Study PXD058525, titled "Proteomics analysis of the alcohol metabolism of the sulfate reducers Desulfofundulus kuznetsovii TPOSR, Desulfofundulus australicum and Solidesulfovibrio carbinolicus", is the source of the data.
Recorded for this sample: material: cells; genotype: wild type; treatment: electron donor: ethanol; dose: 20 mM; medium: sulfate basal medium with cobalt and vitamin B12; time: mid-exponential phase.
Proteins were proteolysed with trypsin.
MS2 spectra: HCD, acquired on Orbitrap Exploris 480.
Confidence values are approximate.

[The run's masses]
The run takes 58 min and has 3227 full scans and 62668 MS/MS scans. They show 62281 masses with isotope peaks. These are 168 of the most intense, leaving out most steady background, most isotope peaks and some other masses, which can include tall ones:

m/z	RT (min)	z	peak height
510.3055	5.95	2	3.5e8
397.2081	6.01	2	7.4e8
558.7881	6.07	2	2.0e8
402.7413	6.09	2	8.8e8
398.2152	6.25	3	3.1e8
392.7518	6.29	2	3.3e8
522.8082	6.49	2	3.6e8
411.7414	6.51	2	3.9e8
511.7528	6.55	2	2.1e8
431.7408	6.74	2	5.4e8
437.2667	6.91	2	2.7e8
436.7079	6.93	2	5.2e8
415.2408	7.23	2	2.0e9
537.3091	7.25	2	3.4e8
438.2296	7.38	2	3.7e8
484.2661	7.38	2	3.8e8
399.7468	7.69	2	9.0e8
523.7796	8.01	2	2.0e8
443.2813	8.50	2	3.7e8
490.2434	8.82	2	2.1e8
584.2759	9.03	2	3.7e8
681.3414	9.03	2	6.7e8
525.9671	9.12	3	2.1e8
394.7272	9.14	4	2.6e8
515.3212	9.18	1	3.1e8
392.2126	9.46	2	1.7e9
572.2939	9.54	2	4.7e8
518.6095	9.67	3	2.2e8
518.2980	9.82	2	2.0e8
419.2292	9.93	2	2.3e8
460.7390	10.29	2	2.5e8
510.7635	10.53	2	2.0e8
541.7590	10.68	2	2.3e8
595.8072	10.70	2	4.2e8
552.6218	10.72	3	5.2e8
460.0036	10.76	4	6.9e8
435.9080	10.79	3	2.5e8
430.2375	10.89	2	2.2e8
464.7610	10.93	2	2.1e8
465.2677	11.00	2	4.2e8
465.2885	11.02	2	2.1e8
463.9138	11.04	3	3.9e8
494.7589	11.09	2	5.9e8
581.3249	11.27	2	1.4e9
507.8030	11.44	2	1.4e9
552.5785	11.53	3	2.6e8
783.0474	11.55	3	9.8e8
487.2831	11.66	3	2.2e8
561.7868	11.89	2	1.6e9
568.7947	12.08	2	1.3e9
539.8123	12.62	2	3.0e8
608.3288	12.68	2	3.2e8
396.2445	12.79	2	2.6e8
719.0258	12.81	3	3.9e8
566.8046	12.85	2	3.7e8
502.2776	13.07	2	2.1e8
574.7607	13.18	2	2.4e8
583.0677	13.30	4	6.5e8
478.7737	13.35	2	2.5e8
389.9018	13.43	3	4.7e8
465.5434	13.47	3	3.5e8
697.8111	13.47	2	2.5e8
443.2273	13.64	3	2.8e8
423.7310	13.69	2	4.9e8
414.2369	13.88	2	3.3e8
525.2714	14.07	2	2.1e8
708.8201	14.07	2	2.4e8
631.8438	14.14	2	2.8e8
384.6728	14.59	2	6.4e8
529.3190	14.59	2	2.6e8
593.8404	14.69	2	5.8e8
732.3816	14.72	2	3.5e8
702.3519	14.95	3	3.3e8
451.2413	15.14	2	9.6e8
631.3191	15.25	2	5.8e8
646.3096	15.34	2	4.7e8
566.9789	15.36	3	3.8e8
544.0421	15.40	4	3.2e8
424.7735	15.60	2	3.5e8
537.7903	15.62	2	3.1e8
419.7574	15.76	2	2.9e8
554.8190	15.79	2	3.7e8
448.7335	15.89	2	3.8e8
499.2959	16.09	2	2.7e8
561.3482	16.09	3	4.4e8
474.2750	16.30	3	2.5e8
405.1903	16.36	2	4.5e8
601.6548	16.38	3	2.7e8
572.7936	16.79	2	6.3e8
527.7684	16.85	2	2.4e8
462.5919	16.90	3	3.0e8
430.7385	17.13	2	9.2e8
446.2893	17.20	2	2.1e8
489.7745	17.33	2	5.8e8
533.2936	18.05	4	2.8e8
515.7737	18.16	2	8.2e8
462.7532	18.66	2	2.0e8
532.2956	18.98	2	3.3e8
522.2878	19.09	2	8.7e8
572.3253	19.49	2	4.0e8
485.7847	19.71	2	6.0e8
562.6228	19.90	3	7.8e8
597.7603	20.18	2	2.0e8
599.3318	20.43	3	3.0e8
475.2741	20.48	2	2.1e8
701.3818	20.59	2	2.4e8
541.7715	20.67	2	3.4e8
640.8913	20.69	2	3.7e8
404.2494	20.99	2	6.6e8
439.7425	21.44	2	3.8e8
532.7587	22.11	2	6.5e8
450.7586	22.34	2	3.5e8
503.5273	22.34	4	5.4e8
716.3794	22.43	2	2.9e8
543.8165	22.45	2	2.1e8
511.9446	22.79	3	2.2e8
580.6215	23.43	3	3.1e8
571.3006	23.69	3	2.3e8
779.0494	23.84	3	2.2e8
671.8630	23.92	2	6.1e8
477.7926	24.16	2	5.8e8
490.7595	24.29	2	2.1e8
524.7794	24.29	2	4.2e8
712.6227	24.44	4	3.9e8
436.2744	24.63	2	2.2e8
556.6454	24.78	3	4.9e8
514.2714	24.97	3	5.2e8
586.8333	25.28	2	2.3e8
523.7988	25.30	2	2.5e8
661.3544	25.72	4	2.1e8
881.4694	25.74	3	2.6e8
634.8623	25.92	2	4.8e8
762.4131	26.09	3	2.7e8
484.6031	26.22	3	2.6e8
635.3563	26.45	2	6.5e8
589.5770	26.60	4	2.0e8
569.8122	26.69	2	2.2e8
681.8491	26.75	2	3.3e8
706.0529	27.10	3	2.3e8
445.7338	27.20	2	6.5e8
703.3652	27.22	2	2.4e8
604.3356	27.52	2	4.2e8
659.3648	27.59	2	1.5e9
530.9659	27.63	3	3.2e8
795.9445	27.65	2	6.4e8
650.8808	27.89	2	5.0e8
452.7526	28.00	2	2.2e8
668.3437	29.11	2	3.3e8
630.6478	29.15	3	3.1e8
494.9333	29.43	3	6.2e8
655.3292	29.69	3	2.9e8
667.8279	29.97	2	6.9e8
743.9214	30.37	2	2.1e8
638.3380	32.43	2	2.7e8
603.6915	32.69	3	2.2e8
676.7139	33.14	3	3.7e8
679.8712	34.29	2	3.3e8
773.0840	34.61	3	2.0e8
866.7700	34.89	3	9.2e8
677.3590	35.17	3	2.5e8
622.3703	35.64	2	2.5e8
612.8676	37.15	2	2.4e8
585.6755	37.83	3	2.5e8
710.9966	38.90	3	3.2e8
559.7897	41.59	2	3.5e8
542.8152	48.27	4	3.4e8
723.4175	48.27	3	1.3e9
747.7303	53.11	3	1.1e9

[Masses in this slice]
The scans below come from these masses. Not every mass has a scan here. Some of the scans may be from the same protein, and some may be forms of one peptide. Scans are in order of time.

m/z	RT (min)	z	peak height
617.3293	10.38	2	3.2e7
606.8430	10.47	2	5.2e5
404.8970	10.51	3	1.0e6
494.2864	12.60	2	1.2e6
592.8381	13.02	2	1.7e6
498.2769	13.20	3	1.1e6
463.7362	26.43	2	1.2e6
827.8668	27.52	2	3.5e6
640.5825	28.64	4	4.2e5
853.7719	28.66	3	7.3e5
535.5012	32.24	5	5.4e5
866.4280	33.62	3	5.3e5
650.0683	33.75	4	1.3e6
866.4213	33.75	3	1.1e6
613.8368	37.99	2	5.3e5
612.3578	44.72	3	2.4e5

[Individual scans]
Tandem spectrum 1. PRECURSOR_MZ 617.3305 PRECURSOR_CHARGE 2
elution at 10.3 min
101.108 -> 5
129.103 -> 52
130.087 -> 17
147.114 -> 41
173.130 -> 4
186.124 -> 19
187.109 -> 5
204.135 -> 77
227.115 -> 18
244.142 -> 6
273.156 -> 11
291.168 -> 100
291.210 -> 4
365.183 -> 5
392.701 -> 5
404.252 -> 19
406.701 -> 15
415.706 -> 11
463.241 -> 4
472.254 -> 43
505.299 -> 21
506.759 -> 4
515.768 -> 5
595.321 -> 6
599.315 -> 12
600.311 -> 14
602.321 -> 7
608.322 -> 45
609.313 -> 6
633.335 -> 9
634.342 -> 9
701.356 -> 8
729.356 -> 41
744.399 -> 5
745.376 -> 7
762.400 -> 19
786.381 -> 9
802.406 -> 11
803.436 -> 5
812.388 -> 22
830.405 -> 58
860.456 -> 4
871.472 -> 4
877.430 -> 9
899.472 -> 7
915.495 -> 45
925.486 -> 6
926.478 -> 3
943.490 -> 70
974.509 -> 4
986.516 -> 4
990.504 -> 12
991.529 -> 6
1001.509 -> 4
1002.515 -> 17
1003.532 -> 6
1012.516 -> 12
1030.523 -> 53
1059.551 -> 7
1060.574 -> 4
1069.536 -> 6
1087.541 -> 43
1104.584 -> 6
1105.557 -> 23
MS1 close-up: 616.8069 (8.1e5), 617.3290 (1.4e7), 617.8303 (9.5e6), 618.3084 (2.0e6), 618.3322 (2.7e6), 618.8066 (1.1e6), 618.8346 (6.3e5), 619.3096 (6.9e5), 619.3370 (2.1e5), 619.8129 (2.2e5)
Suggested sequence: SRIDQETLSGK
Confidence: secure
Alternatives: none
Peak identities:
101.108 -> 5 = imm(K)
129.103 -> 52 = y1-H2O
130.087 -> 17 = y1-NH3
147.114 -> 41 = y1
173.130 -> 4 = n/a
186.124 -> 19 = y2-H2O
187.109 -> 5 = y2-NH3
204.135 -> 77 = y2
227.115 -> 18 = b2-NH3
244.142 -> 6 = b2
273.156 -> 11 = y3-H2O
291.168 -> 100 = y3
291.210 -> 4 = n/a
365.183 -> 5 = b6 2+
392.701 -> 5 = n/a
404.252 -> 19 = y4
406.701 -> 15 = b7-H2O 2+
415.706 -> 11 = b7 2+
463.241 -> 4 = b8-H2O 2+
472.254 -> 43 = b4
505.299 -> 21 = y5
506.759 -> 4 = b9-H2O 2+
515.768 -> 5 = b9 2+
595.321 -> 6 = n/a
599.315 -> 12 = n/a
600.311 -> 14 = b5
602.321 -> 7 = n/a
608.322 -> 45 = prec-H2O 2+
609.313 -> 6 = n/a
633.335 -> 9 = n/a
634.342 -> 9 = y6
701.356 -> 8 = a6
729.356 -> 41 = b6
744.399 -> 5 = y7-H2O
745.376 -> 7 = y7-NH3
762.400 -> 19 = y7
786.381 -> 9 = n/a
802.406 -> 11 = a7
803.436 -> 5 = n/a
812.388 -> 22 = b7-H2O
830.405 -> 58 = b7
860.456 -> 4 = n/a
871.472 -> 4 = n/a
877.430 -> 9 = y8
899.472 -> 7 = n/a
915.495 -> 45 = a8
925.486 -> 6 = b8-H2O
926.478 -> 3 = n/a
943.490 -> 70 = b8
974.509 -> 4 = n/a
986.516 -> 4 = n/a
990.504 -> 12 = n/a
991.529 -> 6 = n/a
1001.509 -> 4 = n/a
1002.515 -> 17 = n/a
1003.532 -> 6 = n/a
1012.516 -> 12 = b9-H2O
1030.523 -> 53 = b9
1059.551 -> 7 = a10
1060.574 -> 4 = n/a
1069.536 -> 6 = b10-H2O
1087.541 -> 43 = b10
1104.584 -> 6 = n/a
1105.557 -> 23 = n/a

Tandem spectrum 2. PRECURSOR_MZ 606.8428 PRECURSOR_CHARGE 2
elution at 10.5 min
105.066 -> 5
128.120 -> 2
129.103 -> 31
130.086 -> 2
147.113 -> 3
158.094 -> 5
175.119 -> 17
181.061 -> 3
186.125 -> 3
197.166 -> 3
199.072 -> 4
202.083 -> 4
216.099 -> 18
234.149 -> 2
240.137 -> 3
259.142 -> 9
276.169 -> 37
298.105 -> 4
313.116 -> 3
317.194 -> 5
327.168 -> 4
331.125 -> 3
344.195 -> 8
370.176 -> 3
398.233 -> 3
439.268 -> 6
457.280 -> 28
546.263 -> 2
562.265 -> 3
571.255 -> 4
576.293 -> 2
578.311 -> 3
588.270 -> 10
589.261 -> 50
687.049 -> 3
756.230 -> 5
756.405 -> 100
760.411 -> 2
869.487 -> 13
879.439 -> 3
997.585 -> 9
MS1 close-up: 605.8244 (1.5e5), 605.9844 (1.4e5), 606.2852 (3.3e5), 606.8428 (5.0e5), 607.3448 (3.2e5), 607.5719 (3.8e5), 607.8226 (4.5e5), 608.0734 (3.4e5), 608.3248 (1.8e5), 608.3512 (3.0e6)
Suggested sequence: SQKIPLNDAAR
Confidence: secure
Alternatives: none
Peak identities:
105.066 -> 5 = n/a
128.120 -> 2 = n/a
129.103 -> 31 = n/a
130.086 -> 2 = n/a
147.113 -> 3 = n/a
158.094 -> 5 = y1-NH3
175.119 -> 17 = y1
181.061 -> 3 = n/a
186.125 -> 3 = n/a
197.166 -> 3 = n/a
199.072 -> 4 = b2-NH3
202.083 -> 4 = n/a
216.099 -> 18 = b2
234.149 -> 2 = n/a
240.137 -> 3 = n/a
259.142 -> 9 = n/a
276.169 -> 37 = n/a
298.105 -> 4 = n/a
313.116 -> 3 = n/a
317.194 -> 5 = y3
327.168 -> 4 = b3-NH3
331.125 -> 3 = n/a
344.195 -> 8 = b3
370.176 -> 3 = n/a
398.233 -> 3 = n/a
439.268 -> 6 = b4-H2O
457.280 -> 28 = b4
546.263 -> 2 = y5
562.265 -> 3 = n/a
571.255 -> 4 = n/a
576.293 -> 2 = n/a
578.311 -> 3 = n/a
588.270 -> 10 = n/a
589.261 -> 50 = n/a
687.049 -> 3 = n/a
756.230 -> 5 = n/a
756.405 -> 100 = y7
760.411 -> 2 = n/a
869.487 -> 13 = y8
879.439 -> 3 = n/a
997.585 -> 9 = y9

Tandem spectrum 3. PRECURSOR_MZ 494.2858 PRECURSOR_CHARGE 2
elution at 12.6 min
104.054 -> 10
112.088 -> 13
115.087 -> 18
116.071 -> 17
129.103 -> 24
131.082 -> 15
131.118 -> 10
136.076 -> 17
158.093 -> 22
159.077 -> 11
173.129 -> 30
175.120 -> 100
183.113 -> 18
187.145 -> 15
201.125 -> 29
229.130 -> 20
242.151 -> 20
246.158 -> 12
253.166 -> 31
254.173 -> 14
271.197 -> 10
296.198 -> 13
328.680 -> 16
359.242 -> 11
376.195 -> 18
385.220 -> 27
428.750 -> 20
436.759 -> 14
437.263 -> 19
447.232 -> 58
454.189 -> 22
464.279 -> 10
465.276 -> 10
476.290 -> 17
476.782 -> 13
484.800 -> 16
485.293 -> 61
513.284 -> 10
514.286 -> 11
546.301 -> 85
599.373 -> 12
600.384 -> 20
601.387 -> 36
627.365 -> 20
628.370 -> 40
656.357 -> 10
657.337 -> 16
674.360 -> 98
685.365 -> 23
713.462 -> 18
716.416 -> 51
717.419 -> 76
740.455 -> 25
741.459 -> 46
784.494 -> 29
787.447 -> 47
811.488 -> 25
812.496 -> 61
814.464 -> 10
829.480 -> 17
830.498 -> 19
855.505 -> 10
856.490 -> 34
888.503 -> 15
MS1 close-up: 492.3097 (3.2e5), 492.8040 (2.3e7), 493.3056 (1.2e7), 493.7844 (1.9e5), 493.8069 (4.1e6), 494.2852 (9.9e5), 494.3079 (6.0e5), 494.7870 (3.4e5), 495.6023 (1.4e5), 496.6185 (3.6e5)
Suggested sequence: VTIQVASNR
Confidence: secure
Alternatives: none
Peak identities:
104.054 -> 10 = n/a
112.088 -> 13 = imm(R-NH3)
115.087 -> 18 = n/a
116.071 -> 17 = n/a
129.103 -> 24 = n/a
131.082 -> 15 = n/a
131.118 -> 10 = n/a
136.076 -> 17 = n/a
158.093 -> 22 = y1-NH3
159.077 -> 11 = n/a
173.129 -> 30 = a2
175.120 -> 100 = y1
183.113 -> 18 = b2-H2O
187.145 -> 15 = n/a
201.125 -> 29 = b2
229.130 -> 20 = n/a
242.151 -> 20 = n/a
246.158 -> 12 = n/a
253.166 -> 31 = n/a
254.173 -> 14 = n/a
271.197 -> 10 = n/a
296.198 -> 13 = b3-H2O
328.680 -> 16 = y6-H2O 2+
359.242 -> 11 = n/a
376.195 -> 18 = y3
385.220 -> 27 = y7-H2O 2+
428.750 -> 20 = n/a
436.759 -> 14 = n/a
437.263 -> 19 = n/a
447.232 -> 58 = y4
454.189 -> 22 = n/a
464.279 -> 10 = n/a
465.276 -> 10 = n/a
476.290 -> 17 = n/a
476.782 -> 13 = n/a
484.800 -> 16 = n/a
485.293 -> 61 = n/a
513.284 -> 10 = n/a
514.286 -> 11 = n/a
546.301 -> 85 = y5
599.373 -> 12 = n/a
600.384 -> 20 = n/a
601.387 -> 36 = n/a
627.365 -> 20 = n/a
628.370 -> 40 = n/a
656.357 -> 10 = y6-H2O
657.337 -> 16 = y6-NH3
674.360 -> 98 = y6
685.365 -> 23 = n/a
713.462 -> 18 = n/a
716.416 -> 51 = n/a
717.419 -> 76 = n/a
740.455 -> 25 = n/a
741.459 -> 46 = n/a
784.494 -> 29 = n/a
787.447 -> 47 = y7
811.488 -> 25 = n/a
812.496 -> 61 = n/a
814.464 -> 10 = n/a
829.480 -> 17 = n/a
830.498 -> 19 = n/a
855.505 -> 10 = n/a
856.490 -> 34 = n/a
888.503 -> 15 = y8

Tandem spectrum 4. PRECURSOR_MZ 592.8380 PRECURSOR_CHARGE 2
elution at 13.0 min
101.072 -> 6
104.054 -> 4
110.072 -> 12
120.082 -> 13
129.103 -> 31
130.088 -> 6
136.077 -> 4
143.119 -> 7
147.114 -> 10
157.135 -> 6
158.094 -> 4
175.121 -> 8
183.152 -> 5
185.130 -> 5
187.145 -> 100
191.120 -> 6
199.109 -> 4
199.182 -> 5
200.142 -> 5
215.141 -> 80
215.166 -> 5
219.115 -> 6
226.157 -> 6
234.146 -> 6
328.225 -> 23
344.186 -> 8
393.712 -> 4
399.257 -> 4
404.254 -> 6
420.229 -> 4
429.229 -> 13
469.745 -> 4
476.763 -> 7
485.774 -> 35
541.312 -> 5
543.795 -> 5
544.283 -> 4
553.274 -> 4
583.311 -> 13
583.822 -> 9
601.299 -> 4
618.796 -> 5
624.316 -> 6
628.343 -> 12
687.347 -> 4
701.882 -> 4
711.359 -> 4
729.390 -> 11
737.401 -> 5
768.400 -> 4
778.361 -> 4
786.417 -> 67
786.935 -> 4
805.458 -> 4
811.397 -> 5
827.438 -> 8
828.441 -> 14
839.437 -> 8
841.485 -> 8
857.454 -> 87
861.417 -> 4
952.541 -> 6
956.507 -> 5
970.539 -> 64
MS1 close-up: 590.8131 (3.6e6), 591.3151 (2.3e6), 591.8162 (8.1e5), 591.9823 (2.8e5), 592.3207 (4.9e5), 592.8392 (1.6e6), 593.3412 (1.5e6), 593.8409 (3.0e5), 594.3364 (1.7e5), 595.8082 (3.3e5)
Suggested sequence: TLLAGTSHGLSK
Confidence: secure
Alternatives: none
Peak identities:
101.072 -> 6 = n/a
104.054 -> 4 = n/a
110.072 -> 12 = imm(H)
120.082 -> 13 = n/a
129.103 -> 31 = y1-H2O
130.088 -> 6 = y1-NH3
136.077 -> 4 = n/a
143.119 -> 7 = n/a
147.114 -> 10 = y1
157.135 -> 6 = int(LA-CO)
158.094 -> 4 = n/a
175.121 -> 8 = n/a
183.152 -> 5 = n/a
185.130 -> 5 = int(LA)
187.145 -> 100 = a2
191.120 -> 6 = n/a
199.109 -> 4 = n/a
199.182 -> 5 = n/a
200.142 -> 5 = n/a
215.141 -> 80 = b2
215.166 -> 5 = n/a
219.115 -> 6 = n/a
226.157 -> 6 = n/a
234.146 -> 6 = y2
328.225 -> 23 = b3
344.186 -> 8 = n/a
393.712 -> 4 = y8 2+
399.257 -> 4 = b4
404.254 -> 6 = y4
420.229 -> 4 = y9-H2O 2+
429.229 -> 13 = y9 2+
469.745 -> 4 = n/a
476.763 -> 7 = y10-H2O 2+
485.774 -> 35 = y10 2+
541.312 -> 5 = y5
543.795 -> 5 = n/a
544.283 -> 4 = n/a
553.274 -> 4 = n/a
583.311 -> 13 = n/a
583.822 -> 9 = n/a
601.299 -> 4 = n/a
618.796 -> 5 = n/a
624.316 -> 6 = n/a
628.343 -> 12 = y6
687.347 -> 4 = n/a
701.882 -> 4 = n/a
711.359 -> 4 = n/a
729.390 -> 11 = y7
737.401 -> 5 = n/a
768.400 -> 4 = y8-H2O
778.361 -> 4 = n/a
786.417 -> 67 = y8
786.935 -> 4 = n/a
805.458 -> 4 = n/a
811.397 -> 5 = n/a
827.438 -> 8 = n/a
828.441 -> 14 = n/a
839.437 -> 8 = y9-H2O
841.485 -> 8 = n/a
857.454 -> 87 = y9
861.417 -> 4 = n/a
952.541 -> 6 = n/a
956.507 -> 5 = n/a
970.539 -> 64 = y10

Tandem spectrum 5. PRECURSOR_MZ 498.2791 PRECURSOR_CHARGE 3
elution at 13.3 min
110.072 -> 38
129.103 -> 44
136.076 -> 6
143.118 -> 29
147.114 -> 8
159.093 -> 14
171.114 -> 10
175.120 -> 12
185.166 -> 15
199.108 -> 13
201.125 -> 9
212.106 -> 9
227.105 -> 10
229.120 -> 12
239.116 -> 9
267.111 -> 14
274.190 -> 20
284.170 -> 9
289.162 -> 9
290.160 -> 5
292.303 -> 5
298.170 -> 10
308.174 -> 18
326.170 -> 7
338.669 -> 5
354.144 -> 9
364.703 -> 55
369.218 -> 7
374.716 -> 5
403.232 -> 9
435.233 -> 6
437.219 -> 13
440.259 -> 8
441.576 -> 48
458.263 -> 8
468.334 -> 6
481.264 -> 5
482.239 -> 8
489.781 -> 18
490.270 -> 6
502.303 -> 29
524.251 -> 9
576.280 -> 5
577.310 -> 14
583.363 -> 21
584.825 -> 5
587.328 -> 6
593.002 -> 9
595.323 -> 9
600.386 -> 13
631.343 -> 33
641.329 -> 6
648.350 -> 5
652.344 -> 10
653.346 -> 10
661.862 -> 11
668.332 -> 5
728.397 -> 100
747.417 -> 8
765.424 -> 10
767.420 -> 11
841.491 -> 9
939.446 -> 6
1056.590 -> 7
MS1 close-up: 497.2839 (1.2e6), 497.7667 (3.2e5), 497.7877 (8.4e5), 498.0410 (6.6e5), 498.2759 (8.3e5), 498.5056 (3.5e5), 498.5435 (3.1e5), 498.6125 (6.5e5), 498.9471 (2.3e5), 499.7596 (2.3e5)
Suggested sequence: AVHESKLPEVEVR
Confidence: secure
Alternatives: none
Peak identities:
110.072 -> 38 = imm(H)
129.103 -> 44 = n/a
136.076 -> 6 = n/a
143.118 -> 29 = a2
147.114 -> 8 = n/a
159.093 -> 14 = n/a
171.114 -> 10 = b2
175.120 -> 12 = y1
185.166 -> 15 = n/a
199.108 -> 13 = int(PE-CO)
201.125 -> 9 = int(EV-CO)
212.106 -> 9 = n/a
227.105 -> 10 = int(PE)
229.120 -> 12 = int(EV)
239.116 -> 9 = int(HE-CO)
267.111 -> 14 = int(HE)
274.190 -> 20 = y2
284.170 -> 9 = n/a
289.162 -> 9 = n/a
290.160 -> 5 = b3-H2O
292.303 -> 5 = n/a
298.170 -> 10 = n/a
308.174 -> 18 = b3
326.170 -> 7 = n/a
338.669 -> 5 = n/a
354.144 -> 9 = int(HES)
364.703 -> 55 = y6 2+
369.218 -> 7 = n/a
374.716 -> 5 = n/a
403.232 -> 9 = y3
435.233 -> 6 = n/a
437.219 -> 13 = b4
440.259 -> 8 = n/a
441.576 -> 48 = y11 3+
458.263 -> 8 = int(ESKL)
468.334 -> 6 = n/a
481.264 -> 5 = n/a
482.239 -> 8 = int(HESK)
489.781 -> 18 = n/a
490.270 -> 6 = n/a
502.303 -> 29 = y4
524.251 -> 9 = b5
576.280 -> 5 = n/a
577.310 -> 14 = n/a
583.363 -> 21 = n/a
584.825 -> 5 = y10-NH3 2+
587.328 -> 6 = n/a
593.002 -> 9 = n/a
595.323 -> 9 = n/a
600.386 -> 13 = n/a
631.343 -> 33 = y5
641.329 -> 6 = n/a
648.350 -> 5 = n/a
652.344 -> 10 = b6
653.346 -> 10 = y11-NH3 2+
661.862 -> 11 = y11 2+
668.332 -> 5 = n/a
728.397 -> 100 = y6
747.417 -> 8 = b7-H2O
765.424 -> 10 = b7
767.420 -> 11 = n/a
841.491 -> 9 = y7
939.446 -> 6 = n/a
1056.590 -> 7 = n/a

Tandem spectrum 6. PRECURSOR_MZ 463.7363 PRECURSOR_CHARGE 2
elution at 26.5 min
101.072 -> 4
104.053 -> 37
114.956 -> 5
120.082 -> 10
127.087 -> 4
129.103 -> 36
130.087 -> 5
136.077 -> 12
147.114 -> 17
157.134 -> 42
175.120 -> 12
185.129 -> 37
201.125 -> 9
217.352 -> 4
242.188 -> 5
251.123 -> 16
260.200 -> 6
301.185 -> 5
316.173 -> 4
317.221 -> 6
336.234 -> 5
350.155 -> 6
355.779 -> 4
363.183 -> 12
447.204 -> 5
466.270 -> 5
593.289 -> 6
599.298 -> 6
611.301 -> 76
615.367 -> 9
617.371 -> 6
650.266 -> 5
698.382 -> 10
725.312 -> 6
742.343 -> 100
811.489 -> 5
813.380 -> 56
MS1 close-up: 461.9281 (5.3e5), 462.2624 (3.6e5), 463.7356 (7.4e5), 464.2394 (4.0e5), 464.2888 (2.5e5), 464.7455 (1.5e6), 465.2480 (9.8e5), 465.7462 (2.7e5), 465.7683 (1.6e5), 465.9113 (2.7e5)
Suggested sequence: LAMFTGMR
Confidence: secure
Alternatives: none
Peak identities:
101.072 -> 4 = n/a
104.053 -> 37 = imm(M)
114.956 -> 5 = n/a
120.082 -> 10 = imm(F)
127.087 -> 4 = n/a
129.103 -> 36 = n/a
130.087 -> 5 = n/a
136.077 -> 12 = n/a
147.114 -> 17 = n/a
157.134 -> 42 = a2
175.120 -> 12 = y1
185.129 -> 37 = b2
201.125 -> 9 = n/a
217.352 -> 4 = n/a
242.188 -> 5 = n/a
251.123 -> 16 = n/a
260.200 -> 6 = n/a
301.185 -> 5 = n/a
316.173 -> 4 = b3
317.221 -> 6 = n/a
336.234 -> 5 = n/a
350.155 -> 6 = int(AMF)
355.779 -> 4 = n/a
363.183 -> 12 = y3
447.204 -> 5 = y4-NH3
466.270 -> 5 = n/a
593.289 -> 6 = y5-H2O
599.298 -> 6 = n/a
611.301 -> 76 = y5
615.367 -> 9 = n/a
617.371 -> 6 = n/a
650.266 -> 5 = n/a
698.382 -> 10 = n/a
725.312 -> 6 = y6-NH3
742.343 -> 100 = y6
811.489 -> 5 = n/a
813.380 -> 56 = y7

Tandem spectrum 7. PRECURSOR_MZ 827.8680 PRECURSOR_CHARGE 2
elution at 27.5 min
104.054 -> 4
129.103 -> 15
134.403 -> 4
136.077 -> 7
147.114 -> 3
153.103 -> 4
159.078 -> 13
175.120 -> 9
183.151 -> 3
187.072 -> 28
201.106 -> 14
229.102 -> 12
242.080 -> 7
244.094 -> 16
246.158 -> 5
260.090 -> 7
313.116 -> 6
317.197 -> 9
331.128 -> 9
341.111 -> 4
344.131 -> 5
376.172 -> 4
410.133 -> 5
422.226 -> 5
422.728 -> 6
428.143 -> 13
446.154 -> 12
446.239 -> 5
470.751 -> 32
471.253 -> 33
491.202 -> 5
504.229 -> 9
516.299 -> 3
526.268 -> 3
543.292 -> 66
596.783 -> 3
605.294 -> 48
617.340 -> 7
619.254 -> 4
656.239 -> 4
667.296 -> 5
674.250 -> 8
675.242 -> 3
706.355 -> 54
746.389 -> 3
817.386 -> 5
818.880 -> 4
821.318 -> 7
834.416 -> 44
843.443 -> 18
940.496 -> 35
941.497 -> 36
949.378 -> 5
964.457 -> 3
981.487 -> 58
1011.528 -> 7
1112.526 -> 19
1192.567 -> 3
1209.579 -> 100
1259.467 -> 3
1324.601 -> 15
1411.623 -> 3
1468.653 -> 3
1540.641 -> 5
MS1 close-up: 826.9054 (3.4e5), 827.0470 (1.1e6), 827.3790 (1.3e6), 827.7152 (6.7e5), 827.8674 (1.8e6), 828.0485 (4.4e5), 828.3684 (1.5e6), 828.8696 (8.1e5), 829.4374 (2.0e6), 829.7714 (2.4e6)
Suggested sequence: DAGSDPMFQYPEAAR
Confidence: secure
Alternatives: none
Peak identities:
104.054 -> 4 = imm(M)
129.103 -> 15 = n/a
134.403 -> 4 = n/a
136.077 -> 7 = imm(Y)
147.114 -> 3 = n/a
153.103 -> 4 = n/a
159.078 -> 13 = a2
175.120 -> 9 = y1
183.151 -> 3 = n/a
187.072 -> 28 = b2
201.106 -> 14 = int(PM-CO)
229.102 -> 12 = int(PM)
242.080 -> 7 = int(GSD-H2O)
244.094 -> 16 = b3
246.158 -> 5 = y2
260.090 -> 7 = int(GSD)
313.116 -> 6 = b4-H2O
317.197 -> 9 = y3
331.128 -> 9 = b4
341.111 -> 4 = n/a
344.131 -> 5 = int(DPM)
376.172 -> 4 = int(PMF)
410.133 -> 5 = n/a
422.226 -> 5 = n/a
422.728 -> 6 = n/a
428.143 -> 13 = b5-H2O
446.154 -> 12 = b5
446.239 -> 5 = y4
470.751 -> 32 = n/a
471.253 -> 33 = n/a
491.202 -> 5 = int(DPMF)
504.229 -> 9 = int(PMFQ)
516.299 -> 3 = n/a
526.268 -> 3 = y5-NH3
543.292 -> 66 = y5
596.783 -> 3 = y10-NH3 2+
605.294 -> 48 = y10 2+
617.340 -> 7 = n/a
619.254 -> 4 = n/a
656.239 -> 4 = b7-H2O
667.296 -> 5 = int(PMFQY)
674.250 -> 8 = b7
675.242 -> 3 = n/a
706.355 -> 54 = y6
746.389 -> 3 = n/a
817.386 -> 5 = y7-NH3
818.880 -> 4 = n/a
821.318 -> 7 = b8
834.416 -> 44 = y7
843.443 -> 18 = n/a
940.496 -> 35 = n/a
941.497 -> 36 = n/a
949.378 -> 5 = b9
964.457 -> 3 = y8-NH3
981.487 -> 58 = y8
1011.528 -> 7 = n/a
1112.526 -> 19 = y9
1192.567 -> 3 = n/a
1209.579 -> 100 = y10
1259.467 -> 3 = n/a
1324.601 -> 15 = y11
1411.623 -> 3 = n/a
1468.653 -> 3 = y13
1540.641 -> 5 = n/a

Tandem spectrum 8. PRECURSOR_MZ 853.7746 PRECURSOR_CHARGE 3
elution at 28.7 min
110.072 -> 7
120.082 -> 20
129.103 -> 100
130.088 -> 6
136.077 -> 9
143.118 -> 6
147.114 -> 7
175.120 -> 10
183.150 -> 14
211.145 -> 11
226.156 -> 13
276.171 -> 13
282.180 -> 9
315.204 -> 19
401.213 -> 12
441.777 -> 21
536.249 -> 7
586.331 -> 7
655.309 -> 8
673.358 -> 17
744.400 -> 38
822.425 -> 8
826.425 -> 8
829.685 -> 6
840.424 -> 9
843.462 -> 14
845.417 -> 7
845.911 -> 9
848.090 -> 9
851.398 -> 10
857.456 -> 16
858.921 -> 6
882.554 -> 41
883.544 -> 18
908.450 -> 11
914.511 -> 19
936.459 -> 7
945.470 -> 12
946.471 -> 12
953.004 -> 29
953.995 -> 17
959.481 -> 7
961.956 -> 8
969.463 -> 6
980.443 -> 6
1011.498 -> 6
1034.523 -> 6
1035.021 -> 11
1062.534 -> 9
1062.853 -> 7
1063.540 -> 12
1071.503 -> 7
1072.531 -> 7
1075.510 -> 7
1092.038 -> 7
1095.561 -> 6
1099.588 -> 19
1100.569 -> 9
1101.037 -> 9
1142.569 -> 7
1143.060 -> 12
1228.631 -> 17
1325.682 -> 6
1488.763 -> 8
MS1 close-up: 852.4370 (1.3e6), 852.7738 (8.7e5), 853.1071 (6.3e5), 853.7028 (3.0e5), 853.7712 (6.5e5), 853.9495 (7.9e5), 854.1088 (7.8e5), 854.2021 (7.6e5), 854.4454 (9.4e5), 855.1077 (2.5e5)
Suggested sequence: FKTDYPGVYFIEGQAVASGKPER
Confidence: secure
Alternatives: none
Peak identities:
110.072 -> 7 = n/a
120.082 -> 20 = imm(F)
129.103 -> 100 = n/a
130.088 -> 6 = n/a
136.077 -> 9 = imm(Y)
143.118 -> 6 = n/a
147.114 -> 7 = n/a
175.120 -> 10 = y1
183.150 -> 14 = n/a
211.145 -> 11 = n/a
226.156 -> 13 = n/a
276.171 -> 13 = b2
282.180 -> 9 = n/a
315.204 -> 19 = n/a
401.213 -> 12 = y3
441.777 -> 21 = n/a
536.249 -> 7 = n/a
586.331 -> 7 = y5
655.309 -> 8 = b5
673.358 -> 17 = y6
744.400 -> 38 = y7
822.425 -> 8 = n/a
826.425 -> 8 = y15 2+
829.685 -> 6 = n/a
840.424 -> 9 = n/a
843.462 -> 14 = y8
845.417 -> 7 = n/a
845.911 -> 9 = n/a
848.090 -> 9 = prec-NH3 3+
851.398 -> 10 = n/a
857.456 -> 16 = n/a
858.921 -> 6 = b15 2+
882.554 -> 41 = n/a
883.544 -> 18 = n/a
908.450 -> 11 = b8
914.511 -> 19 = y9
936.459 -> 7 = n/a
945.470 -> 12 = n/a
946.471 -> 12 = n/a
953.004 -> 29 = y18 2+
953.995 -> 17 = n/a
959.481 -> 7 = n/a
961.956 -> 8 = n/a
969.463 -> 6 = n/a
980.443 -> 6 = n/a
1011.498 -> 6 = n/a
1034.523 -> 6 = y19 2+
1035.021 -> 11 = y19 2+ isotope
1062.534 -> 9 = n/a
1062.853 -> 7 = n/a
1063.540 -> 12 = n/a
1071.503 -> 7 = b9
1072.531 -> 7 = n/a
1075.510 -> 7 = n/a
1092.038 -> 7 = y20 2+
1095.561 -> 6 = n/a
1099.588 -> 19 = y11
1100.569 -> 9 = n/a
1101.037 -> 9 = n/a
1142.569 -> 7 = y21 2+
1143.060 -> 12 = n/a
1228.631 -> 17 = y12
1325.682 -> 6 = n/a
1488.763 -> 8 = y14

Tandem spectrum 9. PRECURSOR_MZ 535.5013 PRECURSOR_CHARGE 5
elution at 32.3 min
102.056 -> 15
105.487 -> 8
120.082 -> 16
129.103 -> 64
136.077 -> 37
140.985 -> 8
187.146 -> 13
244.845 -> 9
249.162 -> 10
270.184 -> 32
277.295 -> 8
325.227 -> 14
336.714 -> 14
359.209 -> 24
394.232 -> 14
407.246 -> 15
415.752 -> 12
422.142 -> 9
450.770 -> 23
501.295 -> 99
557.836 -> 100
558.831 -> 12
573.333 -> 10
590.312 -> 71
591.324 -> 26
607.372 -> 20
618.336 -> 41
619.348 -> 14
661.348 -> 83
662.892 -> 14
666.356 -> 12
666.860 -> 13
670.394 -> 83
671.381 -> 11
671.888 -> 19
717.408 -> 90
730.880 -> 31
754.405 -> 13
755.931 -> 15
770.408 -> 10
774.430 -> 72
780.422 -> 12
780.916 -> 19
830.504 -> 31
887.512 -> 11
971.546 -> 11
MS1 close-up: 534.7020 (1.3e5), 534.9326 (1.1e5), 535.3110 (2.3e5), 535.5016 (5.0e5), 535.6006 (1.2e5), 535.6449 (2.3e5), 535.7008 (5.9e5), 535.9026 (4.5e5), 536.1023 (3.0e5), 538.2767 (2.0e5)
Suggested sequence: YLKPAFGEKEPAEVLTLDLDRLR
Confidence: probable
Alternatives: none
Peak identities:
102.056 -> 15 = imm(E)
105.487 -> 8 = n/a
120.082 -> 16 = imm(F)
129.103 -> 64 = n/a
136.077 -> 37 = imm(Y)
140.985 -> 8 = n/a
187.146 -> 13 = n/a
244.845 -> 9 = n/a
249.162 -> 10 = a2
270.184 -> 32 = n/a
277.295 -> 8 = n/a
325.227 -> 14 = n/a
336.714 -> 14 = y5 2+
359.209 -> 24 = n/a
394.232 -> 14 = y6 2+
407.246 -> 15 = n/a
415.752 -> 12 = n/a
422.142 -> 9 = n/a
450.770 -> 23 = y7 2+
501.295 -> 99 = y8 2+
557.836 -> 100 = y9 2+
558.831 -> 12 = n/a
573.333 -> 10 = n/a
590.312 -> 71 = n/a
591.324 -> 26 = n/a
607.372 -> 20 = y10 2+
618.336 -> 41 = n/a
619.348 -> 14 = n/a
661.348 -> 83 = n/a
662.892 -> 14 = y11-H2O 2+
666.356 -> 12 = b12 2+
666.860 -> 13 = b12 2+ isotope
670.394 -> 83 = n/a
671.381 -> 11 = n/a
671.888 -> 19 = y11 2+
717.408 -> 90 = n/a
730.880 -> 31 = b13 2+
754.405 -> 13 = n/a
755.931 -> 15 = y13 2+
770.408 -> 10 = n/a
774.430 -> 72 = n/a
780.422 -> 12 = b14 2+
780.916 -> 19 = n/a
830.504 -> 31 = n/a
887.512 -> 11 = n/a
971.546 -> 11 = n/a
Further peaks fit a co-eluting peptide: LHGVPNVLLAGMNIR, 3+, precursor 535.31. Ions: b4 407.246, y5 590.312, b6 618.336, y6 661.348, b7 717.408, y7 774.430

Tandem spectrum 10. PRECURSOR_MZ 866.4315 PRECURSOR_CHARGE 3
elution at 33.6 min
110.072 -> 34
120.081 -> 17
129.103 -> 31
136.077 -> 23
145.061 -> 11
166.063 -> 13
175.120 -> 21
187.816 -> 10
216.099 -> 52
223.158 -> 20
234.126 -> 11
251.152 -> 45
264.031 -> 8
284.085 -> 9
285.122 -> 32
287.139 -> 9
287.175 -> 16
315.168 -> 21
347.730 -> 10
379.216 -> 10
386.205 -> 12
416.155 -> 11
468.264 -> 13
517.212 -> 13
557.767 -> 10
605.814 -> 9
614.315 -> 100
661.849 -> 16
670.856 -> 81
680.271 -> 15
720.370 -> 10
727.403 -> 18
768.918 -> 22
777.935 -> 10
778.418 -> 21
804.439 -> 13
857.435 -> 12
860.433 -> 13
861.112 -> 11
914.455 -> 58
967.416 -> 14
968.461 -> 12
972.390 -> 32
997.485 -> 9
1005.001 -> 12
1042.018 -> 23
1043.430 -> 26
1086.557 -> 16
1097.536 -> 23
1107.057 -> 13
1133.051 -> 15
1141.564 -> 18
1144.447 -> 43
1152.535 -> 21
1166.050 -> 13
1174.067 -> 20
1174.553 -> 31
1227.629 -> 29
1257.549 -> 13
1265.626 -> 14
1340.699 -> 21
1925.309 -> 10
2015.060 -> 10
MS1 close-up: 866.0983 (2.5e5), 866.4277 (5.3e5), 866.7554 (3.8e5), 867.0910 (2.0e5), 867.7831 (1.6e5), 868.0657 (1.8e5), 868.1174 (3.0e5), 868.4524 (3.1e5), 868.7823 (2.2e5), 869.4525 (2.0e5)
Suggested sequence: LHQALRTDYELLTAYEYTMHE
Confidence: probable
Alternatives: none
Peak identities:
110.072 -> 34 = imm(H)
120.081 -> 17 = n/a
129.103 -> 31 = n/a
136.077 -> 23 = imm(Y)
145.061 -> 11 = n/a
166.063 -> 13 = n/a
175.120 -> 21 = n/a
187.816 -> 10 = n/a
216.099 -> 52 = n/a
223.158 -> 20 = a2
234.126 -> 11 = n/a
251.152 -> 45 = b2
264.031 -> 8 = n/a
284.085 -> 9 = n/a
285.122 -> 32 = y2
287.139 -> 9 = n/a
287.175 -> 16 = n/a
315.168 -> 21 = n/a
347.730 -> 10 = n/a
379.216 -> 10 = b3
386.205 -> 12 = n/a
416.155 -> 11 = y3
468.264 -> 13 = b8 2+
517.212 -> 13 = y4
557.767 -> 10 = n/a
605.814 -> 9 = n/a
614.315 -> 100 = b10 2+
661.849 -> 16 = b11-H2O 2+
670.856 -> 81 = b11 2+
680.271 -> 15 = y5
720.370 -> 10 = n/a
727.403 -> 18 = b12 2+
768.918 -> 22 = b13-H2O 2+
777.935 -> 10 = b13 2+
778.418 -> 21 = n/a
804.439 -> 13 = b14-H2O 2+
857.435 -> 12 = n/a
860.433 -> 13 = prec-H2O 3+
861.112 -> 11 = n/a
914.455 -> 58 = n/a
967.416 -> 14 = n/a
968.461 -> 12 = n/a
972.390 -> 32 = y7
997.485 -> 9 = n/a
1005.001 -> 12 = n/a
1042.018 -> 23 = n/a
1043.430 -> 26 = y8
1086.557 -> 16 = n/a
1097.536 -> 23 = n/a
1107.057 -> 13 = n/a
1133.051 -> 15 = n/a
1141.564 -> 18 = n/a
1144.447 -> 43 = y9
1152.535 -> 21 = n/a
1166.050 -> 13 = n/a
1174.067 -> 20 = y19 2+
1174.553 -> 31 = n/a
1227.629 -> 29 = b10
1257.549 -> 13 = y10
1265.626 -> 14 = n/a
1340.699 -> 21 = b11
1925.309 -> 10 = n/a
2015.060 -> 10 = n/a

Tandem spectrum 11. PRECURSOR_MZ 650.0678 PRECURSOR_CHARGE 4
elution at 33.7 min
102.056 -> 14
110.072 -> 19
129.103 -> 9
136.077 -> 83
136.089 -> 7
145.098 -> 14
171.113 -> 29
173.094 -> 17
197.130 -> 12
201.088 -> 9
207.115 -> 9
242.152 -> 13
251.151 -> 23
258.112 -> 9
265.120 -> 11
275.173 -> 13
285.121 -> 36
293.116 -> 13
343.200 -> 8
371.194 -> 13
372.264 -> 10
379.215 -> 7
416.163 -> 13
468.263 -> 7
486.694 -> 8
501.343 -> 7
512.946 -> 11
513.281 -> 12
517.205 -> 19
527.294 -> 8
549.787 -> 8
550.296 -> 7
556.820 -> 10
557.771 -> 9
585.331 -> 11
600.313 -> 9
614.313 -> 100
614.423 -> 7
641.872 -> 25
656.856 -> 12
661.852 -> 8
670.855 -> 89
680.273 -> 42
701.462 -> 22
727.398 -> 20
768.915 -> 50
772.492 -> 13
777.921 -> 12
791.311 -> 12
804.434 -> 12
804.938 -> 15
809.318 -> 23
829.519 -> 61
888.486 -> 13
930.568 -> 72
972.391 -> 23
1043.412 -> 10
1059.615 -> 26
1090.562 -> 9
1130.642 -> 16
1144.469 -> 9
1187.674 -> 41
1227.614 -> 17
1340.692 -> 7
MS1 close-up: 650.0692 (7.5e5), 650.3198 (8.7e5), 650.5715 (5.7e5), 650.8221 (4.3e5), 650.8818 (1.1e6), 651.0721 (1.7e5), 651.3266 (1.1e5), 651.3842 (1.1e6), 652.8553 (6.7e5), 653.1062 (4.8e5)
The same neutral mass as scan 10, in a different charge state and at about the same time. Shared peaks include scan 10's b13 2+, y2, y3, y4, y5, y7, y8 and y9.
Suggested sequence: LHQALRTDYELLTAYEYTMHE
Confidence: secure
Alternatives: none
Peak identities:
102.056 -> 14 = imm(E)
110.072 -> 19 = imm(H)
129.103 -> 9 = n/a
136.077 -> 83 = imm(Y)
136.089 -> 7 = n/a
145.098 -> 14 = int(TA-CO)
171.113 -> 29 = n/a
173.094 -> 17 = int(TA)
197.130 -> 12 = n/a
201.088 -> 9 = n/a
207.115 -> 9 = n/a
242.152 -> 13 = n/a
251.151 -> 23 = b2
258.112 -> 9 = n/a
265.120 -> 11 = int(YT)
275.173 -> 13 = n/a
285.121 -> 36 = y2
293.116 -> 13 = int(YE)
343.200 -> 8 = n/a
371.194 -> 13 = n/a
372.264 -> 10 = n/a
379.215 -> 7 = b3
416.163 -> 13 = y3
468.263 -> 7 = b8 2+
486.694 -> 8 = y7 2+
501.343 -> 7 = n/a
512.946 -> 11 = n/a
513.281 -> 12 = n/a
517.205 -> 19 = y4
527.294 -> 8 = n/a
549.787 -> 8 = b9 2+
550.296 -> 7 = n/a
556.820 -> 10 = n/a
557.771 -> 9 = n/a
585.331 -> 11 = n/a
600.313 -> 9 = n/a
614.313 -> 100 = b10 2+
614.423 -> 7 = n/a
641.872 -> 25 = n/a
656.856 -> 12 = n/a
661.852 -> 8 = b11-H2O 2+
670.855 -> 89 = b11 2+
680.273 -> 42 = y5
701.462 -> 22 = n/a
727.398 -> 20 = b12 2+
768.915 -> 50 = b13-H2O 2+
772.492 -> 13 = n/a
777.921 -> 12 = b13 2+
791.311 -> 12 = y6-H2O
804.434 -> 12 = b14-H2O 2+
804.938 -> 15 = b14-H2O 2+ isotope
809.318 -> 23 = y6
829.519 -> 61 = n/a
888.486 -> 13 = n/a
930.568 -> 72 = n/a
972.391 -> 23 = y7
1043.412 -> 10 = y8
1059.615 -> 26 = n/a
1090.562 -> 9 = n/a
1130.642 -> 16 = n/a
1144.469 -> 9 = y9
1187.674 -> 41 = n/a
1227.614 -> 17 = b10
1340.692 -> 7 = b11
Further peaks fit a co-eluting peptide: IGAETGASILLGAK, 2+, precursor 650.88. Ions: b2 171.113, b3 242.152, y3 275.173, b4 371.194, y5 501.343, y6 614.423, y7 701.462, y8 772.492, y9 829.519, y10 930.568, y11 1059.615, y12 1130.642, y13 1187.674

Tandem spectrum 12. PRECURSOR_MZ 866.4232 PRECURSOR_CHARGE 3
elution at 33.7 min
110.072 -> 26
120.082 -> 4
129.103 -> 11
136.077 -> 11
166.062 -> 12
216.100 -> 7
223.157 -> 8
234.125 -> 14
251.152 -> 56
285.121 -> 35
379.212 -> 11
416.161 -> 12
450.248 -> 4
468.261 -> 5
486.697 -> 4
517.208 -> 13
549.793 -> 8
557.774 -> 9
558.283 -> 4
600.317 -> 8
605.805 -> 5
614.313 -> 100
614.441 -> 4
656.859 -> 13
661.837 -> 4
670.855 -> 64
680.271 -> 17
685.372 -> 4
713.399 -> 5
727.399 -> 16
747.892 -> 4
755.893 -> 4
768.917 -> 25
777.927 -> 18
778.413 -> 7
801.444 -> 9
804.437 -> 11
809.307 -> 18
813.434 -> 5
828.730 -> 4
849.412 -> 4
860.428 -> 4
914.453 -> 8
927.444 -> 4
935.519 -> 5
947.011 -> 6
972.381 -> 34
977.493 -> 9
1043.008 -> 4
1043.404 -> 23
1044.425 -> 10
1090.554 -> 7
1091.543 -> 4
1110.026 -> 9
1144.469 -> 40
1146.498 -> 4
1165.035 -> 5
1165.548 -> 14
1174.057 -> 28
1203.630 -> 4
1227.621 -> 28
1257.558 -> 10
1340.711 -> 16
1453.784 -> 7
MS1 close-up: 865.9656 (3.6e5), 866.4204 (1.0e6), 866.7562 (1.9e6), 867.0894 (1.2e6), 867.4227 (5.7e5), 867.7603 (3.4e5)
Same neutral mass as scan 11, at another charge and at about the same time. Recurring here: scan 11's y3, y4, y5, y6, y7, y7 2+, y8 and y9.
Suggested sequence: LHQALRTDYELLTAYEYTMHE
Confidence: secure
Alternatives: none
Peak identities:
110.072 -> 26 = imm(H)
120.082 -> 4 = n/a
129.103 -> 11 = n/a
136.077 -> 11 = imm(Y)
166.062 -> 12 = n/a
216.100 -> 7 = n/a
223.157 -> 8 = a2
234.125 -> 14 = n/a
251.152 -> 56 = b2
285.121 -> 35 = y2
379.212 -> 11 = b3
416.161 -> 12 = y3
450.248 -> 4 = b4
468.261 -> 5 = b8 2+
486.697 -> 4 = y7 2+
517.208 -> 13 = y4
549.793 -> 8 = b9 2+
557.774 -> 9 = n/a
558.283 -> 4 = n/a
600.317 -> 8 = n/a
605.805 -> 5 = b10-NH3 2+
614.313 -> 100 = b10 2+
614.441 -> 4 = n/a
656.859 -> 13 = n/a
661.837 -> 4 = n/a
670.855 -> 64 = b11 2+
680.271 -> 17 = y5
685.372 -> 4 = n/a
713.399 -> 5 = n/a
727.399 -> 16 = b12 2+
747.892 -> 4 = n/a
755.893 -> 4 = n/a
768.917 -> 25 = b13-H2O 2+
777.927 -> 18 = b13 2+
778.413 -> 7 = n/a
801.444 -> 9 = n/a
804.437 -> 11 = b14-H2O 2+
809.307 -> 18 = y6
813.434 -> 5 = b14 2+
828.730 -> 4 = y20 3+
849.412 -> 4 = n/a
860.428 -> 4 = prec-H2O 3+
914.453 -> 8 = n/a
927.444 -> 4 = n/a
935.519 -> 5 = b8
947.011 -> 6 = n/a
972.381 -> 34 = y7
977.493 -> 9 = n/a
1043.008 -> 4 = n/a
1043.404 -> 23 = y8
1044.425 -> 10 = n/a
1090.554 -> 7 = n/a
1091.543 -> 4 = b18 2+
1110.026 -> 9 = y18 2+
1144.469 -> 40 = y9
1146.498 -> 4 = n/a
1165.035 -> 5 = y19-H2O 2+
1165.548 -> 14 = y19-NH3 2+
1174.057 -> 28 = y19 2+
1203.630 -> 4 = n/a
1227.621 -> 28 = b10
1257.558 -> 10 = y10
1340.711 -> 16 = b11
1453.784 -> 7 = b12

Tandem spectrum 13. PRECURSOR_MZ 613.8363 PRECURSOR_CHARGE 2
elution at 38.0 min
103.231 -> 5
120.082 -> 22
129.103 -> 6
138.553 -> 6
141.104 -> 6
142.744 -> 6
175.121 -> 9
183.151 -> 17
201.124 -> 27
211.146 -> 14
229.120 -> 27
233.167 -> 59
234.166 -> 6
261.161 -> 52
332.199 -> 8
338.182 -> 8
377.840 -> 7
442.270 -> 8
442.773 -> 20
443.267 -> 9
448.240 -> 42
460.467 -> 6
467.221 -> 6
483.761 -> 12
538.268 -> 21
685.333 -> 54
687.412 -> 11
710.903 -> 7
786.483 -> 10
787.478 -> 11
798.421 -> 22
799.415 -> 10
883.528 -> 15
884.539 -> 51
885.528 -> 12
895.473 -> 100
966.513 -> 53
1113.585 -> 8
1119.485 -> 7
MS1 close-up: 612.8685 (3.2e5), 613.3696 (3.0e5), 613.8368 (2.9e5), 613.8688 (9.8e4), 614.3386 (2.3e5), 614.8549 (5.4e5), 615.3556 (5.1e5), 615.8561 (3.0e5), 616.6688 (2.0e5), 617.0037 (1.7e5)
Suggested sequence: LFAPLFAEYR
Confidence: secure
Alternatives: none
Peak identities:
103.231 -> 5 = n/a
120.082 -> 22 = imm(F)
129.103 -> 6 = n/a
138.553 -> 6 = n/a
141.104 -> 6 = n/a
142.744 -> 6 = n/a
175.121 -> 9 = y1
183.151 -> 17 = int(PL-CO)
201.124 -> 27 = n/a
211.146 -> 14 = int(PL)
229.120 -> 27 = n/a
233.167 -> 59 = a2
234.166 -> 6 = n/a
261.161 -> 52 = b2
332.199 -> 8 = b3
338.182 -> 8 = y2
377.840 -> 7 = n/a
442.270 -> 8 = n/a
442.773 -> 20 = n/a
443.267 -> 9 = n/a
448.240 -> 42 = y7 2+
460.467 -> 6 = n/a
467.221 -> 6 = y3
483.761 -> 12 = y8 2+
538.268 -> 21 = y4
685.333 -> 54 = y5
687.412 -> 11 = n/a
710.903 -> 7 = n/a
786.483 -> 10 = n/a
787.478 -> 11 = n/a
798.421 -> 22 = y6
799.415 -> 10 = n/a
883.528 -> 15 = n/a
884.539 -> 51 = n/a
885.528 -> 12 = n/a
895.473 -> 100 = y7
966.513 -> 53 = y8
1113.585 -> 8 = y9
1119.485 -> 7 = n/a

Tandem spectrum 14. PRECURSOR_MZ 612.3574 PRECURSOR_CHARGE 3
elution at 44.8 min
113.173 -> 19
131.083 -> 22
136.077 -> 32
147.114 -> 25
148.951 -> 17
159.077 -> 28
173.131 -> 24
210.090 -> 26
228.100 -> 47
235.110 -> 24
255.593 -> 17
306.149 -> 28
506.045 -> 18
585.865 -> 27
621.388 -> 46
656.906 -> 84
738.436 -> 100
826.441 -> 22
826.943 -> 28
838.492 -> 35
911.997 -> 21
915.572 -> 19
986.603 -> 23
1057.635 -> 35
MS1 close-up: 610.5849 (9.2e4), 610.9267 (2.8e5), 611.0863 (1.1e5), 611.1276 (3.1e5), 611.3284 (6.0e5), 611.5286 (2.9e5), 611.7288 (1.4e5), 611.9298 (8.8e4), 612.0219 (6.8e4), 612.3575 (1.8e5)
Suggested sequence: GTSLYAALAAIDRLTAVK isolated at M+1
Confidence: secure
Alternatives: none
Peak identities:
113.173 -> 19 = n/a
131.083 -> 22 = a2
136.077 -> 32 = imm(Y)
147.114 -> 25 = y1
148.951 -> 17 = n/a
159.077 -> 28 = b2
173.131 -> 24 = n/a
210.090 -> 26 = n/a
228.100 -> 47 = b3-H2O
235.110 -> 24 = int(YA)
255.593 -> 17 = n/a
306.149 -> 28 = n/a
506.045 -> 18 = n/a
585.865 -> 27 = y11 2+
621.388 -> 46 = y12 2+
656.906 -> 84 = y13 2+
738.436 -> 100 = y14 2+
826.441 -> 22 = n/a
826.943 -> 28 = n/a
838.492 -> 35 = y16 2+
911.997 -> 21 = n/a
915.572 -> 19 = y8
986.603 -> 23 = y9
1057.635 -> 35 = y10

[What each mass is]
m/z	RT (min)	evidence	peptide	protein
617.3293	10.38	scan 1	SRIDQETLSGK	GAF domain-containing protein (A0A4P6HLR5)
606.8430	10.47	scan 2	SQKIPLNDAAR	Integrase (A0A4P6HI33)
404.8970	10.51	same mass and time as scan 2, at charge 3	SQKIPLNDAAR	Integrase (A0A4P6HI33)
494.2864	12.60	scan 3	VTIQVASNR	Integrase (A0A4P6HI33)
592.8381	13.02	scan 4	TLLAGTSHGLSK	GAF domain-containing protein (A0A4P6HLR5)
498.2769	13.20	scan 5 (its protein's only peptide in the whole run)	AVHESKLPEVEVR	Radical SAM protein (A0A4P6HFZ2) (rests on one peptide)
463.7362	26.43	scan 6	LAMFTGMR	Integrase (A0A4P6HI33)
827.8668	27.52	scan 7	DAGSDPMFQYPEAAR	GAF domain-containing protein (A0A4P6HLR5)
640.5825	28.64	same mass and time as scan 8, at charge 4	FKTDYPGVYFIEGQAVASGKPER	Integrase (A0A4P6HI33)
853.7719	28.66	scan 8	FKTDYPGVYFIEGQAVASGKPER	Integrase (A0A4P6HI33)
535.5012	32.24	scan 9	YLKPAFGEKEPAEVLTLDLDRLR	Integrase (A0A4P6HI33)
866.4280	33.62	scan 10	LHQALRTDYELLTAYEYTMHE	GAF domain-containing protein (A0A4P6HLR5)
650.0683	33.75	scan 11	LHQALRTDYELLTAYEYTMHE	GAF domain-containing protein (A0A4P6HLR5)
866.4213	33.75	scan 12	LHQALRTDYELLTAYEYTMHE	GAF domain-containing protein (A0A4P6HLR5)
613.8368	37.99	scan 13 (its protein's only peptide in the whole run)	LFAPLFAEYR	LysR family transcriptional regulator (A0A4P6HNW8) (rests on one peptide)
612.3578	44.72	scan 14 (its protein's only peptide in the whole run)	GTSLYAALAAIDRLTAVK isolated at M+1	Radical SAM protein (A0A4P6HFZ2) (rests on one peptide)

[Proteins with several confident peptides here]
- Scans 1, 4, 7, 10, 11 and 12: 4 peptides of GAF domain-containing protein (C3Y92_13180, A0A4P6HLR5, Solidesulfovibrio carbinolicus). These scans cover residues 56-67, 80-90, 96-110 and 166-186 of its 186 residues.
- Scans 2, 3, 6, 8 and 9: 5 peptides of Integrase (C3Y92_02500, A0A4P6HI33, Solidesulfovibrio carbinolicus). These scans cover residues 7-29, 121-143, 225-232, 261-271 and 296-304 of its 395 residues.
- Scans 5 and 14: 2 peptides of Radical SAM protein (C3Y92_01440, A0A4P6HFZ2, Solidesulfovibrio carbinolicus). These scans cover residues 127-157 of its 337 residues.